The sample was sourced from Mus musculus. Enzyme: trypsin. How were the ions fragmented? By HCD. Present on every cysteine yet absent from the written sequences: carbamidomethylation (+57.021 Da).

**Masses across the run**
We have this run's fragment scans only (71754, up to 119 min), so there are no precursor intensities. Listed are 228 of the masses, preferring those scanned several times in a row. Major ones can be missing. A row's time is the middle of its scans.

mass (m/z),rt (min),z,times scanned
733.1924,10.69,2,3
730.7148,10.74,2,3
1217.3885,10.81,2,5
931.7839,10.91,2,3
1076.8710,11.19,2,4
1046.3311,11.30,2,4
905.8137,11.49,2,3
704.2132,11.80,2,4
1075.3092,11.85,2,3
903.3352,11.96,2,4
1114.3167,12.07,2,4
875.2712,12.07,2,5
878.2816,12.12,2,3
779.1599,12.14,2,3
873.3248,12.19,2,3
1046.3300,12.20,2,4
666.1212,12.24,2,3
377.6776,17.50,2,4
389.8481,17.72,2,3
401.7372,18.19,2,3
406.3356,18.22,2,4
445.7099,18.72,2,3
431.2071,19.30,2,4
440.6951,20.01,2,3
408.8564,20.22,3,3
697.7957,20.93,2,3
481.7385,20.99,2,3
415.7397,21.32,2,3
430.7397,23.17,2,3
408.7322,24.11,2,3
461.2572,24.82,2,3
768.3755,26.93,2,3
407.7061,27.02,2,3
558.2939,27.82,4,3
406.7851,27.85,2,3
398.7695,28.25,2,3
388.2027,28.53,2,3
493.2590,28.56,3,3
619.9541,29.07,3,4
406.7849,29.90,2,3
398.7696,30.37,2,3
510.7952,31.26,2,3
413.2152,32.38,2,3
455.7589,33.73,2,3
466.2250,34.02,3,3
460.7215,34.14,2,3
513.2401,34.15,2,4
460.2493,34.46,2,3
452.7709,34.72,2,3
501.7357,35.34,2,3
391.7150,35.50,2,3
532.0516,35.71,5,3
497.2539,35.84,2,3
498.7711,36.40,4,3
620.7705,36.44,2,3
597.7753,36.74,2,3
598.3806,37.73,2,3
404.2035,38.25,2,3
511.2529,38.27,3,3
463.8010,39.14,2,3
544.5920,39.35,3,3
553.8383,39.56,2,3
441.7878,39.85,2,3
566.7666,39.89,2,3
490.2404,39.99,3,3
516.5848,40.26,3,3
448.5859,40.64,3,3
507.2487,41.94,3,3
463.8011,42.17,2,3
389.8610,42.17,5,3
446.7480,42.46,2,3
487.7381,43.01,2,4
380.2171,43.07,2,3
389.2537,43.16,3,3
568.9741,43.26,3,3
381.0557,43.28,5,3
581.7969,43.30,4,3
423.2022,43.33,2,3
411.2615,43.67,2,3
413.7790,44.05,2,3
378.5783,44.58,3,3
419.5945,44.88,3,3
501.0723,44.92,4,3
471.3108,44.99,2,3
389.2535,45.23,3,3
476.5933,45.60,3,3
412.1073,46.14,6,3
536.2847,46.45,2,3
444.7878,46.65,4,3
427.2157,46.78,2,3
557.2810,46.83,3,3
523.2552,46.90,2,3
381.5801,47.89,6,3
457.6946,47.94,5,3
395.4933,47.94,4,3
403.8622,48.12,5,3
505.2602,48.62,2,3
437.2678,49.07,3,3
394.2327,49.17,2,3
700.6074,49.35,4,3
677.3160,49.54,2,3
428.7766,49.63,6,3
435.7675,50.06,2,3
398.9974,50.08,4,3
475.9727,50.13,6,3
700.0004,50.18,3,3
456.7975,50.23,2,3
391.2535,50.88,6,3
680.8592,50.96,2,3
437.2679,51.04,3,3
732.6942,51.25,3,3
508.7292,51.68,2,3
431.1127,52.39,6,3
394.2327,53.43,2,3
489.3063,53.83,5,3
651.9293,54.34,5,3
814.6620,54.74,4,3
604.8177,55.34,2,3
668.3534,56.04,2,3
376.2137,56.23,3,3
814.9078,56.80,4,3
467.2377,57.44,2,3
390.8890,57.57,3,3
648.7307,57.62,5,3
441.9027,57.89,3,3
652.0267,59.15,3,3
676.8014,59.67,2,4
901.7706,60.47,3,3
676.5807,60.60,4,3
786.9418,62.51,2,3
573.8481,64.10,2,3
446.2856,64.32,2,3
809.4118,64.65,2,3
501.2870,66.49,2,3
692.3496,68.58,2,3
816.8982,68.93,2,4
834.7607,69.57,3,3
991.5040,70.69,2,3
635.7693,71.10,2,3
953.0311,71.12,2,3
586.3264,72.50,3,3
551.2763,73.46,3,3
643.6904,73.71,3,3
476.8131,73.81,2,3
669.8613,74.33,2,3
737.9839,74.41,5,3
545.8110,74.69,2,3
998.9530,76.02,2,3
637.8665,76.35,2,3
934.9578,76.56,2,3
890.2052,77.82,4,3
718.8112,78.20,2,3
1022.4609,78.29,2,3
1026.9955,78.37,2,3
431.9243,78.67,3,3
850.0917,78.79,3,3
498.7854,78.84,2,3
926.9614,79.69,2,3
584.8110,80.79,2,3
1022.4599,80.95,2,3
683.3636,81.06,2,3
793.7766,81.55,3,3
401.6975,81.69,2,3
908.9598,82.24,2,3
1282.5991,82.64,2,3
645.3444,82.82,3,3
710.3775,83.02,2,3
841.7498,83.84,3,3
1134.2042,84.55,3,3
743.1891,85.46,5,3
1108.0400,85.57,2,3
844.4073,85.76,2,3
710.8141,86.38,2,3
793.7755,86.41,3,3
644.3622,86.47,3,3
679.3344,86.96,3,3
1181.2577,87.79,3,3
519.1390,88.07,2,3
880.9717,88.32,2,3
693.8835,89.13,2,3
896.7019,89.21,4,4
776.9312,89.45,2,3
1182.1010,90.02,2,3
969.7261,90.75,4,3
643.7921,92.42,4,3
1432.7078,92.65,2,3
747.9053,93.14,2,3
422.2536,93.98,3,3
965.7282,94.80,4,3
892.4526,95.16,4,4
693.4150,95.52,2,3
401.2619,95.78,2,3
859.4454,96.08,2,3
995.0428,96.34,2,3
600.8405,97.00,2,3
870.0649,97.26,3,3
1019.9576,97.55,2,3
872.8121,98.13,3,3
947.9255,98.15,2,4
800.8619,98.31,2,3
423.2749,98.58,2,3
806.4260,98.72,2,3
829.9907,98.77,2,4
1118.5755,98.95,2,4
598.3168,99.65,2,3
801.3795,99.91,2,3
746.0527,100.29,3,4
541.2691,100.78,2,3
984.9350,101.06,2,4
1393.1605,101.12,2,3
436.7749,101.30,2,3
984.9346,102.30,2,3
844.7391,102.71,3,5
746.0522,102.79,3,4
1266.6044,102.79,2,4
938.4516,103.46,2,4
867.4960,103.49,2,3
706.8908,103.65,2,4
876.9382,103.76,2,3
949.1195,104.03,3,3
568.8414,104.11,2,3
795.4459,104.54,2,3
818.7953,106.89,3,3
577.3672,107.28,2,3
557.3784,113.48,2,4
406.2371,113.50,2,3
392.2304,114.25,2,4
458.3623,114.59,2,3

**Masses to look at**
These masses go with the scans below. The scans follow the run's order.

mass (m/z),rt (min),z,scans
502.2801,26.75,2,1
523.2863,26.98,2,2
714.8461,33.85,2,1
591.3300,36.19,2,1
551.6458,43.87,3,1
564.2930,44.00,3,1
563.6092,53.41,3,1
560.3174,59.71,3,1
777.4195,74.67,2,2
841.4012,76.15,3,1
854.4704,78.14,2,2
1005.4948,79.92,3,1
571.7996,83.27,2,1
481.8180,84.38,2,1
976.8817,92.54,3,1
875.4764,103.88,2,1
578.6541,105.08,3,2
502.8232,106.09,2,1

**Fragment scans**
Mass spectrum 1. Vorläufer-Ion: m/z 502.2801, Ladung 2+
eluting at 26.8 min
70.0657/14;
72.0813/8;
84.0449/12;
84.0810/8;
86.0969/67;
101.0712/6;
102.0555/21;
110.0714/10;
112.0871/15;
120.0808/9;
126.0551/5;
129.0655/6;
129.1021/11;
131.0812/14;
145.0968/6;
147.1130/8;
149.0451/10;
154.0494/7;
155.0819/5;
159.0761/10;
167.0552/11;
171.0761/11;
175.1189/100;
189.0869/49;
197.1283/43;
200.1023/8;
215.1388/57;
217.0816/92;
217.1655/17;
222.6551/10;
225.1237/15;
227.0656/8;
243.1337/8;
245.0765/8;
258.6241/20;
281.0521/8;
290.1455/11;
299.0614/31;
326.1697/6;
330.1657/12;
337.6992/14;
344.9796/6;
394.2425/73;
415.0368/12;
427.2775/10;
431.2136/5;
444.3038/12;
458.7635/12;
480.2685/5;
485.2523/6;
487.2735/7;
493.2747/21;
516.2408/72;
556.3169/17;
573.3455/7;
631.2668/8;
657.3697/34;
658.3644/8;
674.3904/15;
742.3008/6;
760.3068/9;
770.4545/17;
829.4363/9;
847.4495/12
Candidates, best first:
* SEITELRR, 99%
Assigned peaks:
175.12 y1
217.08 b2
394.24 y6^2
86.10 immonium L/I
215.14 int. IT
189.09 a2
197.13 int. IT-H2O
657.37 y5-NH3
493.27 prec-H2O^2
102.06 immonium E
770.45 y6-NH3
556.32 y4-NH3
674.39 y5
112.09 immonium R-NH3
225.12 int. EI-H2O
337.70 y5^2
84.04 immonium E-H2O
330.17 b3
444.30 y3
458.76 y7^2
427.28 y3-NH3
829.44 b7
243.13 int. EI
573.35 y4
431.21 b4

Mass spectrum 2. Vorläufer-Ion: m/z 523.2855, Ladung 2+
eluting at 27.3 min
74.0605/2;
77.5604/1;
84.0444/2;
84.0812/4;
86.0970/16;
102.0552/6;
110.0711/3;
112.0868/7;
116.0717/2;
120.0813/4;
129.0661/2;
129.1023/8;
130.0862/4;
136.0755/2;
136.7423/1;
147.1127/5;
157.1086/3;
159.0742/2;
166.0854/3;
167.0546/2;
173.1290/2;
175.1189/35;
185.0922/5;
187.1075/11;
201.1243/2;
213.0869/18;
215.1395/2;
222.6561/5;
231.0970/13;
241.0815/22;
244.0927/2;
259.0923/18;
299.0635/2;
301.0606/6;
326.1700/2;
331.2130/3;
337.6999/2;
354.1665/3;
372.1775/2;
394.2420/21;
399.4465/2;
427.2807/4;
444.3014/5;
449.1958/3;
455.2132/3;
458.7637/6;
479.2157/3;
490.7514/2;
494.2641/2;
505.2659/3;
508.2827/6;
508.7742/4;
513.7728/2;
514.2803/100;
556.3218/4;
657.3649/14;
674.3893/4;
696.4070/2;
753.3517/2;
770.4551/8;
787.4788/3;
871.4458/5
Against scan 1, this peptide measures about 42.01 Da heavier. Shared peaks include scan 1's y1, y3, y5, y5^2, y6^2 and y7^2. Shifted by that mass: scan 1's b2 to 259.09, b3 to 372.18, b7 to 871.45.
Candidates, best first:
* [Acetyl]-SEITELRR, 90%
Assigned peaks:
514.28 prec-H2O^2
175.12 y1
241.08 b2-H2O
394.24 y6^2
259.09 b2
86.10 immonium L/I
657.36 y5-NH3
231.10 a2
770.46 y6-NH3
112.09 immonium R-NH3
458.76 y7^2
102.06 a1
871.45 b7
444.30 y3
674.39 y5
427.28 y3-NH3
556.32 y4-NH3
787.48 y6
354.17 b3-H2O
455.21 b4-H2O
157.11 y1-H2O
215.14 int. IT
337.70 y5^2
372.18 b3
74.06 immonium T
84.04 immonium E-H2O

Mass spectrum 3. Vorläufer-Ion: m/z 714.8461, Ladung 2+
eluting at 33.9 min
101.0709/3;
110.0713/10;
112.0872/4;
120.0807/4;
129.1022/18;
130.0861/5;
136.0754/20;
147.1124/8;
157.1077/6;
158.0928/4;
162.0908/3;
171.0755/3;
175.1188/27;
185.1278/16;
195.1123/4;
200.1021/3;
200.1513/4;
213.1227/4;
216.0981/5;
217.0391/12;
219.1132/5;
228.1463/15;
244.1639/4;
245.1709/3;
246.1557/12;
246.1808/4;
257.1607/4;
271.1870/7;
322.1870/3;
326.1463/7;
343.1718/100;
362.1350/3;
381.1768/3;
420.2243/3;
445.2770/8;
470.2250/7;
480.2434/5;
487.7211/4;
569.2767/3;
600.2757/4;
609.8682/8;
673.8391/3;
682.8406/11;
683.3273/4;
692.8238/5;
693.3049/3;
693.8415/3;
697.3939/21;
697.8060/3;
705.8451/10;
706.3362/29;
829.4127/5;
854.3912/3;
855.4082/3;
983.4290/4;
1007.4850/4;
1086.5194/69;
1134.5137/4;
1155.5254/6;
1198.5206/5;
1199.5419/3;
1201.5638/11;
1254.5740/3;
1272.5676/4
Candidates, best first:
* RAN[Deamidated]GAEYQTYVR, 99%
Assigned peaks:
343.17 b3
1086.52 y9
706.34 prec-NH3^2
175.12 y1
136.08 immonium Y
228.15 b2
1201.56 y10
705.85 prec-H2O^2
326.15 b3-NH3
157.11 y1-H2O
1155.53 b10
829.41 y6
257.16 y2-NH3
600.28 b6
112.09 immonium R-NH3
158.09 y1-NH3
200.15 a2
1272.57 y11
487.72 b9-H2O^2
101.07 immonium Q
420.22 y3-NH3
1254.57 b11

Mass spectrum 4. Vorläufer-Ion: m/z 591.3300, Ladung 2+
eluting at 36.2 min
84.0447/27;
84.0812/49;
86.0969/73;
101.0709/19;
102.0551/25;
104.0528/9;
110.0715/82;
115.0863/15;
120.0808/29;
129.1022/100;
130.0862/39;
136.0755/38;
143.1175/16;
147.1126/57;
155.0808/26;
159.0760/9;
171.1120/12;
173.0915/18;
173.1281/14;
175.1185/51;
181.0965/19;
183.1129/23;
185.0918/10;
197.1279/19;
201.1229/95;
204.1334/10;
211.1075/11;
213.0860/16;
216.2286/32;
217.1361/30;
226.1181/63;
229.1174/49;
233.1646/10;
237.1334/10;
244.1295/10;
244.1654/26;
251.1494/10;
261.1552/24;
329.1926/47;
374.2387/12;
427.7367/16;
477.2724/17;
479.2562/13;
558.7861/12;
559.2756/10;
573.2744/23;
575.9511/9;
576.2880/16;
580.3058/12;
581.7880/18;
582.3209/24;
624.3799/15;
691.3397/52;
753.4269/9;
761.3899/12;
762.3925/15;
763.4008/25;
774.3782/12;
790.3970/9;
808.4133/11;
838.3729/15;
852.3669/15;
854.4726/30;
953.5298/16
Candidates, best first:
* EVVTEHLINK, 99%
Assigned peaks:
129.10 y1-H2O
201.12 a2
110.07 immonium H
86.10 immonium L/I
147.11 y1
229.12 b2
84.08 immonium K-NH3
130.09 y1-NH3
854.47 y7
84.04 immonium E-H2O
102.06 a1
582.32 prec-H2O^2
261.16 y2
477.27 y8^2
953.53 y8
427.74 y7^2
624.38 y5
374.24 y3
808.41 b7
211.11 b2-H2O
244.13 y2-NH3
790.40 b7-H2O
753.43 y6

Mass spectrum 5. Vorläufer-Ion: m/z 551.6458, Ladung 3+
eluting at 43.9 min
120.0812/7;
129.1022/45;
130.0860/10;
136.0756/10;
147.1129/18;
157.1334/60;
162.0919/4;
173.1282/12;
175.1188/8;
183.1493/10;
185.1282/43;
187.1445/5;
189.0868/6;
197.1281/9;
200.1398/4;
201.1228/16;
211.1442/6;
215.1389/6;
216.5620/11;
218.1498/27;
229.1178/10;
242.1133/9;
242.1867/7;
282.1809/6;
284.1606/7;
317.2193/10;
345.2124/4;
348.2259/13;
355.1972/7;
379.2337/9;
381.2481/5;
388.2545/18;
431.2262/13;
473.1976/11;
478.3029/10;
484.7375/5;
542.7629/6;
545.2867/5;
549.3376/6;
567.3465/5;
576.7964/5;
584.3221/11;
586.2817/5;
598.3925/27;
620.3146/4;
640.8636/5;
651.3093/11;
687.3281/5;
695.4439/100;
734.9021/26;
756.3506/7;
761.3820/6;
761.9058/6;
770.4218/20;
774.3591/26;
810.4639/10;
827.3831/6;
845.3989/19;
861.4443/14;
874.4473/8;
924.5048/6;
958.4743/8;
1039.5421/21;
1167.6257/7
Candidates, best first:
* IASTLKDNDPPIAVAK, 99%
Assigned peaks:
695.44 y7
157.13 a2
129.10 y1-H2O
185.13 b2
218.15 y2
598.39 y6
734.90 y14^2
1039.54 y10
770.42 y15^2
388.25 y4
147.11 y1
201.12 y2-NH3
348.23 y7^2
584.32 y11^2
473.20 int. KDND
183.15 int. PI-CO
130.09 y1-NH3
317.22 y3
810.46 y8
478.30 int. PPIAV
197.13 int. TL-H2O
379.23 int. PPIA
958.47 b9
1167.63 y11
242.19 int. LK
355.20 b4-H2O
549.34 int. PPIAVA
211.14 int. PI
215.14 int. TL
189.09 int. ST
924.50 y9
761.91 y15-NH3^2
282.18 int. PIA
640.86 y12^2
187.14 int. TL-CO
576.80 b11^2
381.25 int. PIAV
200.14 y2-H2O

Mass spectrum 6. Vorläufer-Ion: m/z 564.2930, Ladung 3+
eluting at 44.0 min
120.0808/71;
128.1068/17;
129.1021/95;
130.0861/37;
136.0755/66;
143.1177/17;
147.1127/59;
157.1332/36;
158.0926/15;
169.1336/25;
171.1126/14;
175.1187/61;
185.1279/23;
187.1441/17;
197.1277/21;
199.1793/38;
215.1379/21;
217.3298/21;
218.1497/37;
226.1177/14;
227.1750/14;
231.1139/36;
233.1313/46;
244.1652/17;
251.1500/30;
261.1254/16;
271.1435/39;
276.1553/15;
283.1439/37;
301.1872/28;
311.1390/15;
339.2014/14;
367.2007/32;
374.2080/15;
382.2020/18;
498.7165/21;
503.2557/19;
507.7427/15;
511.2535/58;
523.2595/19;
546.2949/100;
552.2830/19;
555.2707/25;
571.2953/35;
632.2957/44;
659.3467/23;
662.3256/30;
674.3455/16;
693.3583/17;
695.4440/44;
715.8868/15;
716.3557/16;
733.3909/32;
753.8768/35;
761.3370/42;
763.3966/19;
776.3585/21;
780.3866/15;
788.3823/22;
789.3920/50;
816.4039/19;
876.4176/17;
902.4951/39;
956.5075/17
Candidates, best first:
* IASTLKDNDPPIAVAK and a calcium ion in place of two protons (+37.947 Da), position not fixed by the fragments, 40%
* something unlisted, 60%
Assigned peaks:
129.10 y1-H2O
147.11 y1
789.39 y15^2
695.44 y7
218.15 y2
130.09 y1-NH3
157.13 a2
753.88 y14^2
185.13 b2
498.72 b9^2
244.17 a3
780.39 y15-H2O^2

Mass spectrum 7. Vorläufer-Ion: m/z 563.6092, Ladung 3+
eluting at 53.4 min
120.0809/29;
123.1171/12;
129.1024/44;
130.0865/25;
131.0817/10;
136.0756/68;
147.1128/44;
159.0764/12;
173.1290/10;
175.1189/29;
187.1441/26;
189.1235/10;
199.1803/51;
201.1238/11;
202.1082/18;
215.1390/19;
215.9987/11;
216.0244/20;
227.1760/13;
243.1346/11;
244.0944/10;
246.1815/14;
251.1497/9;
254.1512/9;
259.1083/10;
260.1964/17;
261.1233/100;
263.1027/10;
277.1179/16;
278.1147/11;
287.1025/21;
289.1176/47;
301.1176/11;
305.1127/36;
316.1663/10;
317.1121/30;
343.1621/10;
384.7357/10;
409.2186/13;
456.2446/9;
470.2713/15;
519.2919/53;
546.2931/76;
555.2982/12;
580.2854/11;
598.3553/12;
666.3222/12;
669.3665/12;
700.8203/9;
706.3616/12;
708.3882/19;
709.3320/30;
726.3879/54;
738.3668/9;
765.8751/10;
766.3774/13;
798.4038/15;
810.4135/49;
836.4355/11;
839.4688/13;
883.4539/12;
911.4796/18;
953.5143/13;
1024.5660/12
Candidates, best first:
* GTLSNQDHQWLFSR, 90%
Assigned peaks:
709.33 y11^2
120.08 immonium F
175.12 y1
708.39 y5
409.22 y3
766.38 y12^2 M+1
159.08 b2
836.44 y6
765.88 y12^2
131.08 a2
254.15 b3-H2O
700.82 y11-NH3^2
Probable second peptide in the scan: IINEVKPTEIYNLGAQSHVK, 4+, precursor 564.06. Ions: y1 147.11, b2 227.18, y2 246.18, y4 470.27, y6 669.37, y7 726.39, y8 839.47, y9 953.51, b9 1024.57

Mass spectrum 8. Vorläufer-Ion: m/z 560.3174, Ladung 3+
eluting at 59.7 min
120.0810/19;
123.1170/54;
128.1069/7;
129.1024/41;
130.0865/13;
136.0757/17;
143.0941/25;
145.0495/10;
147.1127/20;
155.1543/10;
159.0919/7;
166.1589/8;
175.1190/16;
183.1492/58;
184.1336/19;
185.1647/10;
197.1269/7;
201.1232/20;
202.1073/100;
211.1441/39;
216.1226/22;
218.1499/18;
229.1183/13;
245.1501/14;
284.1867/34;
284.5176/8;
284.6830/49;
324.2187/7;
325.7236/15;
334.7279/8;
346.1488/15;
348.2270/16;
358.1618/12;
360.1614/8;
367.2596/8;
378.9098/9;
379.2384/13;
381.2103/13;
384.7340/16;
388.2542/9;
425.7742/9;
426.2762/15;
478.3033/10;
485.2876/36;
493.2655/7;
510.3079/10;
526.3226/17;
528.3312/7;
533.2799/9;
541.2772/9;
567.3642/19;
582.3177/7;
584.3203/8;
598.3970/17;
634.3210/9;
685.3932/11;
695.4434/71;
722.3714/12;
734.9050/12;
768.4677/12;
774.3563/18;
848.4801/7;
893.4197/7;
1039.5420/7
Relative to scan 5, the neutral mass is about 26.01 Da heavier. Shared peaks include scan 5's y2, y4, y6, y7, y7^2, y10, y11^2 and y14^2. Shifted by that mass: that scan's b2 to 211.14.
Candidates, best first:
* [Delta:H(2)C(2)]-IASTLKDNDPPIAVAK, 85%
* something unlisted, 15%
Assigned peaks:
695.44 y7
183.15 a2
129.10 y1-H2O
211.14 b2
147.11 y1
201.12 y2-NH3
218.15 y2
598.40 y6
348.23 y7^2
130.09 y1-NH3
381.21 b4-H2O
734.91 y14^2
478.30 int. PPIAV
388.25 y4
541.28 b10^2
584.32 y11^2
1039.54 y10

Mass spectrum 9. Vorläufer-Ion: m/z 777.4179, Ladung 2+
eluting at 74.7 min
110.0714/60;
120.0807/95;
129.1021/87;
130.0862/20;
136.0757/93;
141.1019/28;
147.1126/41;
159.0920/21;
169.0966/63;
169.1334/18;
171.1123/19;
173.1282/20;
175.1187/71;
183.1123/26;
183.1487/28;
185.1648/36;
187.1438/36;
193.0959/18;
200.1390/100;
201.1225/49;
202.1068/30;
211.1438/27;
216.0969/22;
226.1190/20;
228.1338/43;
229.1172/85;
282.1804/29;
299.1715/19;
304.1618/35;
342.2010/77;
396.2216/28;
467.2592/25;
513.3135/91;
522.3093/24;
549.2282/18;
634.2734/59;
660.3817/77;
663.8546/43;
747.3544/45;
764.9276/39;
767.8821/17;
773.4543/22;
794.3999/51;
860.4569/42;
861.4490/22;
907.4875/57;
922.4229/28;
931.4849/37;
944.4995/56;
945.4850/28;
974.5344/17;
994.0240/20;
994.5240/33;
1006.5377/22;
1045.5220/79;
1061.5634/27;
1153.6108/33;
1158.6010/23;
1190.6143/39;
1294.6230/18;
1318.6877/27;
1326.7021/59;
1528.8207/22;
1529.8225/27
Candidates, best first:
* NLPAINALISQDER, 99%
Assigned peaks:
200.14 a2
1045.52 y9
175.12 y1
634.27 y5
1326.70 y12
747.35 y6
663.85 y12^2
228.13 b2
860.46 y7
931.48 y8
304.16 y2
282.18 int. LPA
396.22 b4
467.26 int. PAINA
1158.60 y10
299.17 int. AIN

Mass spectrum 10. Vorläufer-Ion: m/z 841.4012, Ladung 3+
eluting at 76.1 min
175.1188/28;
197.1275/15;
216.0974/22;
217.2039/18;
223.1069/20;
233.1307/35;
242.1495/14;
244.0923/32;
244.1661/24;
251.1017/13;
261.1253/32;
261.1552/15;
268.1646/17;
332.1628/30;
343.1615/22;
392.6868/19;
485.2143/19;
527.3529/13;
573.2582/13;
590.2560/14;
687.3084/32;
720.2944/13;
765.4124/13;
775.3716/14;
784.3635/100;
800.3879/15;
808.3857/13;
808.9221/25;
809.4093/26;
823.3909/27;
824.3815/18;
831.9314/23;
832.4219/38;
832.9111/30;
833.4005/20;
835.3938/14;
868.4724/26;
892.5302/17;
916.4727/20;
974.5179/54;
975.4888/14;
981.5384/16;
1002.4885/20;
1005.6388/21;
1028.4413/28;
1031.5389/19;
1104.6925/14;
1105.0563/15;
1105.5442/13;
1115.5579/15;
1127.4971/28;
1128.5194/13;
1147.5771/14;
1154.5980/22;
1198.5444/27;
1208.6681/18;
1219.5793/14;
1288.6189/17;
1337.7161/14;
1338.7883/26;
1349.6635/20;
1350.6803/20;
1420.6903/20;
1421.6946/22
Candidates, best first:
* SYSASIQAFQQIAVDEPPPEGCK, 90%
Assigned peaks:
784.36 y7
687.31 y6
1028.44 y9
1127.50 y10
1198.54 y11
1421.69 y13-H2O
223.11 a2
392.69 y7^2
835.39 prec-H2O^3
590.26 y5
775.37 y14-H2O^2
251.10 b2
808.39 b8

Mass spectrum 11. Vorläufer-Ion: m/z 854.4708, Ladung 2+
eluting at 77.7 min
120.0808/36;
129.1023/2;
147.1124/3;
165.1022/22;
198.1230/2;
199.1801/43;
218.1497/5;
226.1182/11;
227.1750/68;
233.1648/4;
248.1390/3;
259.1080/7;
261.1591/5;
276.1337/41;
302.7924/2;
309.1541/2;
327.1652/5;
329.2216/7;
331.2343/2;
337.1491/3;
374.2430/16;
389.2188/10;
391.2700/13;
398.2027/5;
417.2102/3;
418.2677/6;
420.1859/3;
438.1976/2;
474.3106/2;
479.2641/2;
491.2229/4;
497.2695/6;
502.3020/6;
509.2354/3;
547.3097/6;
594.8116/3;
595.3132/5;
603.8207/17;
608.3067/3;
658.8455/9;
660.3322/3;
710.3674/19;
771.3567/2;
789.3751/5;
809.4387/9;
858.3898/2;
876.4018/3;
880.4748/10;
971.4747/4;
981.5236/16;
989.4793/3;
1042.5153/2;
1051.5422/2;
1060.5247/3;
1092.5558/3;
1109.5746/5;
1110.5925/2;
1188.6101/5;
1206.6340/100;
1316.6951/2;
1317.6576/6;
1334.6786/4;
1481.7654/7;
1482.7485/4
Candidates, best first:
* ILFQPQTAVYESLAK, 99%
Assigned peaks:
1206.63 y11
227.18 b2
199.18 a2
276.13 int. FQ
120.08 immonium F
710.37 y6
603.82 y11^2
374.24 b3
981.52 y9
226.12 int. QP
880.47 y8
389.22 int. LFQ
809.44 y7
658.85 y12-H2O^2
1481.77 y13
1317.66 y12-NH3
502.30 b4
547.31 y5
418.27 y4
497.27 int. PQTAV
327.17 int. PQT
261.16 int. LF
1109.57 y10
398.20 int. PQTA
595.31 y11-NH3^2
218.15 y2
233.16 int. LF-CO
594.81 y11-H2O^2
660.33 int. PQTAVY
147.11 y1
1092.56 y10-NH3
248.14 int. FQ-CO
309.15 int. PQT-H2O
129.10 y1-H2O
331.23 y3
198.12 int. QP-CO

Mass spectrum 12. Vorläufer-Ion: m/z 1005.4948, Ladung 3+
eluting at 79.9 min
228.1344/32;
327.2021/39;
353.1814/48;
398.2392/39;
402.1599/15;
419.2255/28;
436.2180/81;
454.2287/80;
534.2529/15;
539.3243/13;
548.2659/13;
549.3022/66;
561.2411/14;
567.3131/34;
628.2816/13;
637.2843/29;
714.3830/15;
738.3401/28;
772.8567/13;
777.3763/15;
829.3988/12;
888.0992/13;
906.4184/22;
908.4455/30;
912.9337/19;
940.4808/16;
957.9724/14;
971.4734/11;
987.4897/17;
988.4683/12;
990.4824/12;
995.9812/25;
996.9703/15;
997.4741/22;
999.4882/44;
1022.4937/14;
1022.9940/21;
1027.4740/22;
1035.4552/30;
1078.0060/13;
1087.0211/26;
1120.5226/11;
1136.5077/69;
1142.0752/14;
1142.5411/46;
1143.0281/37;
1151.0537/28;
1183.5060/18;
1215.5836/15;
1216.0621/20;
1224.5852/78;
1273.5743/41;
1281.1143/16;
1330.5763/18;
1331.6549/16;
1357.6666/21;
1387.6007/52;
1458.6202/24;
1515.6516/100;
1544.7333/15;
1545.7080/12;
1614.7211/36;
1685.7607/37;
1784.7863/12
Candidates, best first:
* [Gln->pyro-Glu]-QLQTLFQEEKELGTLHTEETQEGSQK, 99%
Assigned peaks:
436.22 b4-H2O
454.23 b4
1224.59 y21^2
1136.51 y10
549.30 b5-H2O
353.18 b3
1142.54 y20-NH3^2
999.49 prec-H2O^3
1273.57 y11
567.31 b5
1035.46 y9
637.28 y11^2
1151.05 y20^2
419.23 y4
1087.02 y19^2
906.42 y8
1022.99 y18^2 M+1
1357.67 b11
1216.06 y21-NH3^2
1281.11 y22^2
1331.65 y23^2
1215.58 y21-H2O^2
1544.73 y14
777.38 y7
714.38 b6
402.16 int. QEGS
957.97 y17^2
1022.49 y18^2
1078.01 y19-H2O^2
888.10 y23^3
548.27 y5
628.28 y11-H2O^2
772.86 y14^2
829.40 y15^2
971.47 b8
Probable second peptide in the scan: NIVAVGAGFCDGLGFGDNTK, 2+, precursor 1006.48. Ions: b2 228.13, b3 327.20, b4 398.24, y5 534.25, y7 738.34, y9 908.45, y11 1183.51, y12 1330.58, y13 1387.60, y15 1515.65, y16 1614.72, y17 1685.76

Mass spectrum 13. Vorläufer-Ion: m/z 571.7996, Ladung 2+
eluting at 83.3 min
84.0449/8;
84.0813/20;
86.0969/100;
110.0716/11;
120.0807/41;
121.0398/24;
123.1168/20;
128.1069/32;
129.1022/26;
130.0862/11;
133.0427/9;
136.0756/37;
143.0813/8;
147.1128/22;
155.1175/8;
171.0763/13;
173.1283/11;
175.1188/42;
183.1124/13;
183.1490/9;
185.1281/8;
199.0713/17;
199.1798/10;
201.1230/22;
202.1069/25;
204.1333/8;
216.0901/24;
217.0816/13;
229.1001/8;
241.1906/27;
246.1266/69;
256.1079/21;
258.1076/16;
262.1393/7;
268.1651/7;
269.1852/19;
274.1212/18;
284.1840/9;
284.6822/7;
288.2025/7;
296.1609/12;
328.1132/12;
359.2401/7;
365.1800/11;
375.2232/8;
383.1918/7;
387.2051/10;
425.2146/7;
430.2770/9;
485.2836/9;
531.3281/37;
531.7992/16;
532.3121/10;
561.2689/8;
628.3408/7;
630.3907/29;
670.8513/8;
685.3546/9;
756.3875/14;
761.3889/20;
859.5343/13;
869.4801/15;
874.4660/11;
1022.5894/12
Candidates, best first:
* CLLAYFLDK, 99%
Assigned peaks:
86.10 immonium L/I
246.13 a2
120.08 immonium F
136.08 immonium Y
129.10 y1-H2O
147.11 y1
256.11 b2-H2O
84.08 immonium K-NH3
274.12 b2
869.48 y7
756.39 y6
130.09 y1-NH3
387.21 b3
685.35 y5
133.04 a1
375.22 y3
262.14 y2

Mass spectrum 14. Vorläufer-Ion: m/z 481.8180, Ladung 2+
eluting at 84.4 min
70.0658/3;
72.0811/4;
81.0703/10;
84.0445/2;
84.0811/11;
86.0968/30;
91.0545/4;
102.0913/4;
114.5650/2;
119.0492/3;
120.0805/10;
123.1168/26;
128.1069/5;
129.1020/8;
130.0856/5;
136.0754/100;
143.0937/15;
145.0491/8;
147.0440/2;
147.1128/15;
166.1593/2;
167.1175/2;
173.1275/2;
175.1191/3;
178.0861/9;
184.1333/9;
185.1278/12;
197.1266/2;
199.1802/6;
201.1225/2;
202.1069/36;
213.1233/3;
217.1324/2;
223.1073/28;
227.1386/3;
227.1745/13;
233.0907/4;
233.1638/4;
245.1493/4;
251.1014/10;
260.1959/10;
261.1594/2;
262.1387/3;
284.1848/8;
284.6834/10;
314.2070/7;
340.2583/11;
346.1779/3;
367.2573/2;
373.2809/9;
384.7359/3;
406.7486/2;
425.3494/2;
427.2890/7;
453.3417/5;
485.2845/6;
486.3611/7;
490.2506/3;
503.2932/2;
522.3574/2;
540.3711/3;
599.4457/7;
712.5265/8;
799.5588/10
Candidates, best first:
* YSLLLLLK, 99%
Assigned peaks:
136.08 immonium Y
86.10 immonium L/I
223.11 a2
147.11 y1
227.17 int. LL
84.08 immonium K-NH3
340.26 int. LLL
251.10 b2
260.20 y2
799.56 y7
373.28 y3
129.10 y1-H2O
712.53 y6
314.21 int. SLL
486.36 y4
599.45 y5
427.29 int. SLLL
199.18 int. LL-CO
453.34 int. LLLL
130.09 y1-NH3
233.09 b2-H2O
346.18 b3-H2O
173.13 int. SL-CO
201.12 int. SL

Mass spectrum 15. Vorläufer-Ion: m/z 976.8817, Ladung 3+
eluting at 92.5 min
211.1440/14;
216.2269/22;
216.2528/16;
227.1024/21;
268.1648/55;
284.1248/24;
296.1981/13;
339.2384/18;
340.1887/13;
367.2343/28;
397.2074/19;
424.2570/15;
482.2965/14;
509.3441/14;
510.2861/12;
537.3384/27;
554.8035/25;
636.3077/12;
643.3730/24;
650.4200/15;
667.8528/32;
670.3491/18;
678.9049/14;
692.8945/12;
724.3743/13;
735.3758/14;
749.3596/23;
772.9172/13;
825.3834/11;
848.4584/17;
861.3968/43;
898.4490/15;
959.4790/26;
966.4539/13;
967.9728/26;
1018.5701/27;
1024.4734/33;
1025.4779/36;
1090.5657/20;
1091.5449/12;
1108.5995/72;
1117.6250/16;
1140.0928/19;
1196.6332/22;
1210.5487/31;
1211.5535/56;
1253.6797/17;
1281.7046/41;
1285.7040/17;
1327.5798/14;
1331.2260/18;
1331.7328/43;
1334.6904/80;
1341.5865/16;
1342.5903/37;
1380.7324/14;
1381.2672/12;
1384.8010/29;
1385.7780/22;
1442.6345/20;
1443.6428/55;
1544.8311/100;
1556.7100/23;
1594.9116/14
Candidates, best first:
* APVVGILVLDGHNVPLPEPLEVAHDLSK, 90%
Assigned peaks:
1544.83 y14
1334.69 y12
1108.60 y10
268.16 b3
1331.73 y25^2 M+1
1281.70 y24^2
667.85 y12^2
1384.80 b14
367.23 b4
537.34 b6
554.80 y10^2
643.37 b13^2
1196.63 y22^2
227.10 int. PE
1090.57 y20^2
1140.09 y21^2
670.35 y6
1331.23 y25^2
339.24 a4
1285.70 b13
424.26 b5
650.42 b7
898.45 y8
1594.91 b16
211.14 int. PL
509.34 a6
296.20 int. PVV
772.92 y14^2
692.89 b14^2
Probable second peptide in the scan: GPELLTM[Oxidation]WFGESEANVR, 2+, precursor 976.47. Ions: b3 284.12, b4 397.21, y11 1341.59, y12 1442.63

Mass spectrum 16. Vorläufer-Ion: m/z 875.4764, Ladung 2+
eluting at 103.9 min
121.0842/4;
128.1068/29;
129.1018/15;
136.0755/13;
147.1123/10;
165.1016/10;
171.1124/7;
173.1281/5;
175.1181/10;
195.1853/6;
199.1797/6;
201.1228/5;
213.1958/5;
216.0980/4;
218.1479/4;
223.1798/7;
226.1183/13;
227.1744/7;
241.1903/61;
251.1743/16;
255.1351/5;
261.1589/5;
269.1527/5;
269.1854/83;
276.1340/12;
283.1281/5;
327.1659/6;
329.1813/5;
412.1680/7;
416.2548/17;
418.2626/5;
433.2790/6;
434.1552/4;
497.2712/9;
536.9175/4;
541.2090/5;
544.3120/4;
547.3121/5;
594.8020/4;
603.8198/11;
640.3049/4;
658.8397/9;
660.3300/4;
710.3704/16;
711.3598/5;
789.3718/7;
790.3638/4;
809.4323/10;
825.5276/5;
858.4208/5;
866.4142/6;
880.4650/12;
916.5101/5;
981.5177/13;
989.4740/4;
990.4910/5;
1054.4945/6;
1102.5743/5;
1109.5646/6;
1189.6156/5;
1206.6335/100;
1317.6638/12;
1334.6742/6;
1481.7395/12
Compared with scan 11, the neutral mass is about 42.01 Da heavier. The peaks in common include scan 11's y6, y7, y8, y9, y10, y11, y11^2 and y13. Shifted by that mass: scan 11's b2 to 269.19, b3 to 416.25, b4 to 544.31.
Candidates, best first:
* [Acetyl]-ILFQPQTAVYESLAK, 75%
* something unlisted, 25%
Assigned peaks:
1206.63 y11
269.19 b2
241.19 a2
128.11 a1
416.25 b3
710.37 y6
251.17 b2-H2O
129.10 y1-H2O
136.08 immonium Y
981.52 y9
226.12 int. QP
1481.74 y13
276.13 int. FQ
1317.66 y12-NH3
880.47 y8
603.82 y11^2
147.11 y1
809.43 y7
497.27 int. PQTAV
658.84 y12-H2O^2
171.11 int. AV
1334.67 y12
1109.56 y10
327.17 int. PQT
418.26 y4
201.12 y2-NH3
547.31 y5
1189.62 y11-NH3
261.16 int. LF
544.31 b4
660.33 int. PQTAVY
218.15 y2
594.80 y11-H2O^2

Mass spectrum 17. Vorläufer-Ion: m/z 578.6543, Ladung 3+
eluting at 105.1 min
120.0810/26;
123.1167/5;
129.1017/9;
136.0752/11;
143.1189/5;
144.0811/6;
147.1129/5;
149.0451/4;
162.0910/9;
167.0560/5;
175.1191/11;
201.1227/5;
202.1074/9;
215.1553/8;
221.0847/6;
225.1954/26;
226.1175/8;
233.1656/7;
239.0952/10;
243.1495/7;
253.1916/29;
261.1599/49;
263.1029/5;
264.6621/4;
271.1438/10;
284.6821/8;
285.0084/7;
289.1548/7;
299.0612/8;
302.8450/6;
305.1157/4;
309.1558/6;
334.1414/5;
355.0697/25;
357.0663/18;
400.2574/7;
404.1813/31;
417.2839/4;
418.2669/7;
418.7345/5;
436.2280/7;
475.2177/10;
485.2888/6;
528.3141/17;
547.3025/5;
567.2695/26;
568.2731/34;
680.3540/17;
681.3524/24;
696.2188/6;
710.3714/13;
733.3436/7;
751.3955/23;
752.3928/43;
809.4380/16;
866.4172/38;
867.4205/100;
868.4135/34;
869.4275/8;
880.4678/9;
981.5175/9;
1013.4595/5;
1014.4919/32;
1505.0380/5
Relative to scan 11, the neutral mass is about 26.01 Da heavier. Recurring here: scan 11's y1, y4, y5, y6, y7, y8 and y9. Moved by the same mass: scan 11's b2 to 253.19, b3 to 400.26, b4 to 528.31.
Candidates, best first:
* [Delta:H(2)C(2)]-ILFQPQTAVYESLAK, 85%
* something unlisted, 15%
Assigned peaks:
253.19 b2
120.08 immonium F
225.20 a2
528.31 b4
809.44 y7
710.37 y6
136.08 immonium Y
129.10 y1-H2O
880.47 y8
981.52 y9
418.27 y4
400.26 b3
147.11 y1
201.12 y2-NH3
547.30 y5

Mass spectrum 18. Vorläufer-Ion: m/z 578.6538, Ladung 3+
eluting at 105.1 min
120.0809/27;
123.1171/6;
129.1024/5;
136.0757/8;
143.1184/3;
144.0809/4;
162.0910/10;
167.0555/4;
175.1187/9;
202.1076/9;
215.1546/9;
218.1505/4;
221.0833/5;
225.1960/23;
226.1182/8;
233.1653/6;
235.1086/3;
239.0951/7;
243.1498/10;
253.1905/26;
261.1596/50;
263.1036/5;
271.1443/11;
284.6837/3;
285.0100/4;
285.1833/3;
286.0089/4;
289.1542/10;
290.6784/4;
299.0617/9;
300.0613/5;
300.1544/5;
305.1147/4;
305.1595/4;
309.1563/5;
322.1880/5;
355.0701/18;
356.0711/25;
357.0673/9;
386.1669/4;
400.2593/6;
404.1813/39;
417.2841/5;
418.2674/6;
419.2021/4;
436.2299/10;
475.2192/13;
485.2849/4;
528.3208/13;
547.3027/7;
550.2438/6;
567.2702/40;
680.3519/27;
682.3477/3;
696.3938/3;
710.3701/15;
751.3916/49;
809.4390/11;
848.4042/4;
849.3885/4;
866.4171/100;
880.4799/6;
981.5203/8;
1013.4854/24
Same precursor as scan 17 and at about the same time. Shared peaks include that scan's b3, b4, y4, y5, y6, y7, y8 and y9.
Candidates, best first:
* [Delta:H(2)C(2)]-ILFQPQTAVYESLAK, 90%
Assigned peaks:
120.08 immonium F
253.19 b2
225.20 a2
710.37 y6
528.32 b4
809.44 y7
981.52 y9
136.08 immonium Y
547.30 y5
418.27 y4
400.26 b3
880.48 y8
129.10 y1-H2O
218.15 y2

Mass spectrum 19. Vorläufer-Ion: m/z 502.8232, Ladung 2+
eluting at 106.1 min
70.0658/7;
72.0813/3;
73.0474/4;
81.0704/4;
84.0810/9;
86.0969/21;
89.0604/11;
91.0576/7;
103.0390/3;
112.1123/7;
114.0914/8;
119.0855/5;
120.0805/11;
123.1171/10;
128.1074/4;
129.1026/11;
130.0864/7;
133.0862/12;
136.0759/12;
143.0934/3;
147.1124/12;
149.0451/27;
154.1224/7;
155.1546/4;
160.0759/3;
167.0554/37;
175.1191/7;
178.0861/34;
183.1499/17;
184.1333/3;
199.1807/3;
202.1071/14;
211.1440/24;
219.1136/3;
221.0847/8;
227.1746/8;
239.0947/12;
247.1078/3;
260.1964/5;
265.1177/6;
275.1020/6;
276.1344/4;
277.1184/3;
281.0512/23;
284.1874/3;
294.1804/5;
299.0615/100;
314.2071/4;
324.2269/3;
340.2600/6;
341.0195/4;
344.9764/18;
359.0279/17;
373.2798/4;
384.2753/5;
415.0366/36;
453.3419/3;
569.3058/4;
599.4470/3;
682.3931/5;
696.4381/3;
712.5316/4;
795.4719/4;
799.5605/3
Against scan 14, the neutral mass is about 42.01 Da heavier. Shared peaks include that scan's y1, y2, y3, y5, y6 and y7.
Candidates, best first:
* [Acetyl]-YSLLLLLK, 75%
* something unlisted, 25%
Assigned peaks:
178.09 a1
86.10 immonium L/I
136.08 immonium Y
147.11 y1
129.10 y1-H2O
84.08 immonium K-NH3
130.09 y1-NH3
275.10 b2-H2O
265.12 a2
260.20 y2
712.53 y6
373.28 y3
799.56 y7
599.45 y5

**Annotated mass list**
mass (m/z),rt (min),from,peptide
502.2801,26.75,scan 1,SEITELRR
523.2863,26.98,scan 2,[Acetyl]-SEITELRR
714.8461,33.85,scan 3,RAN[Deamidated]GAEYQTYVR
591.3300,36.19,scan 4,EVVTEHLINK
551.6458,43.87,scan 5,IASTLKDNDPPIAVAK
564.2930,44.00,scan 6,"IASTLKDNDPPIAVAK and a calcium ion in place of two protons (+37.947 Da), position not fixed by the fragments (only a guess)"
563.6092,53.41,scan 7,GTLSNQDHQWLFSR
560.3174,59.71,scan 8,[Delta:H(2)C(2)]-IASTLKDNDPPIAVAK
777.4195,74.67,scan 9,NLPAINALISQDER
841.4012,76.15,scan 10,SYSASIQAFQQIAVDEPPPEGCK
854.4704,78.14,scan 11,ILFQPQTAVYESLAK
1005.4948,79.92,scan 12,[Gln->pyro-Glu]-QLQTLFQEEKELGTLHTEETQEGSQK
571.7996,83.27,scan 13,CLLAYFLDK
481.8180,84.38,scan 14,YSLLLLLK
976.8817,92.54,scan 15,APVVGILVLDGHNVPLPEPLEVAHDLSK
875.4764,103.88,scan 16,[Acetyl]-ILFQPQTAVYESLAK (uncertain)
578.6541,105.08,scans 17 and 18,[Delta:H(2)C(2)]-ILFQPQTAVYESLAK
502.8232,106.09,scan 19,[Acetyl]-YSLLLLLK (uncertain)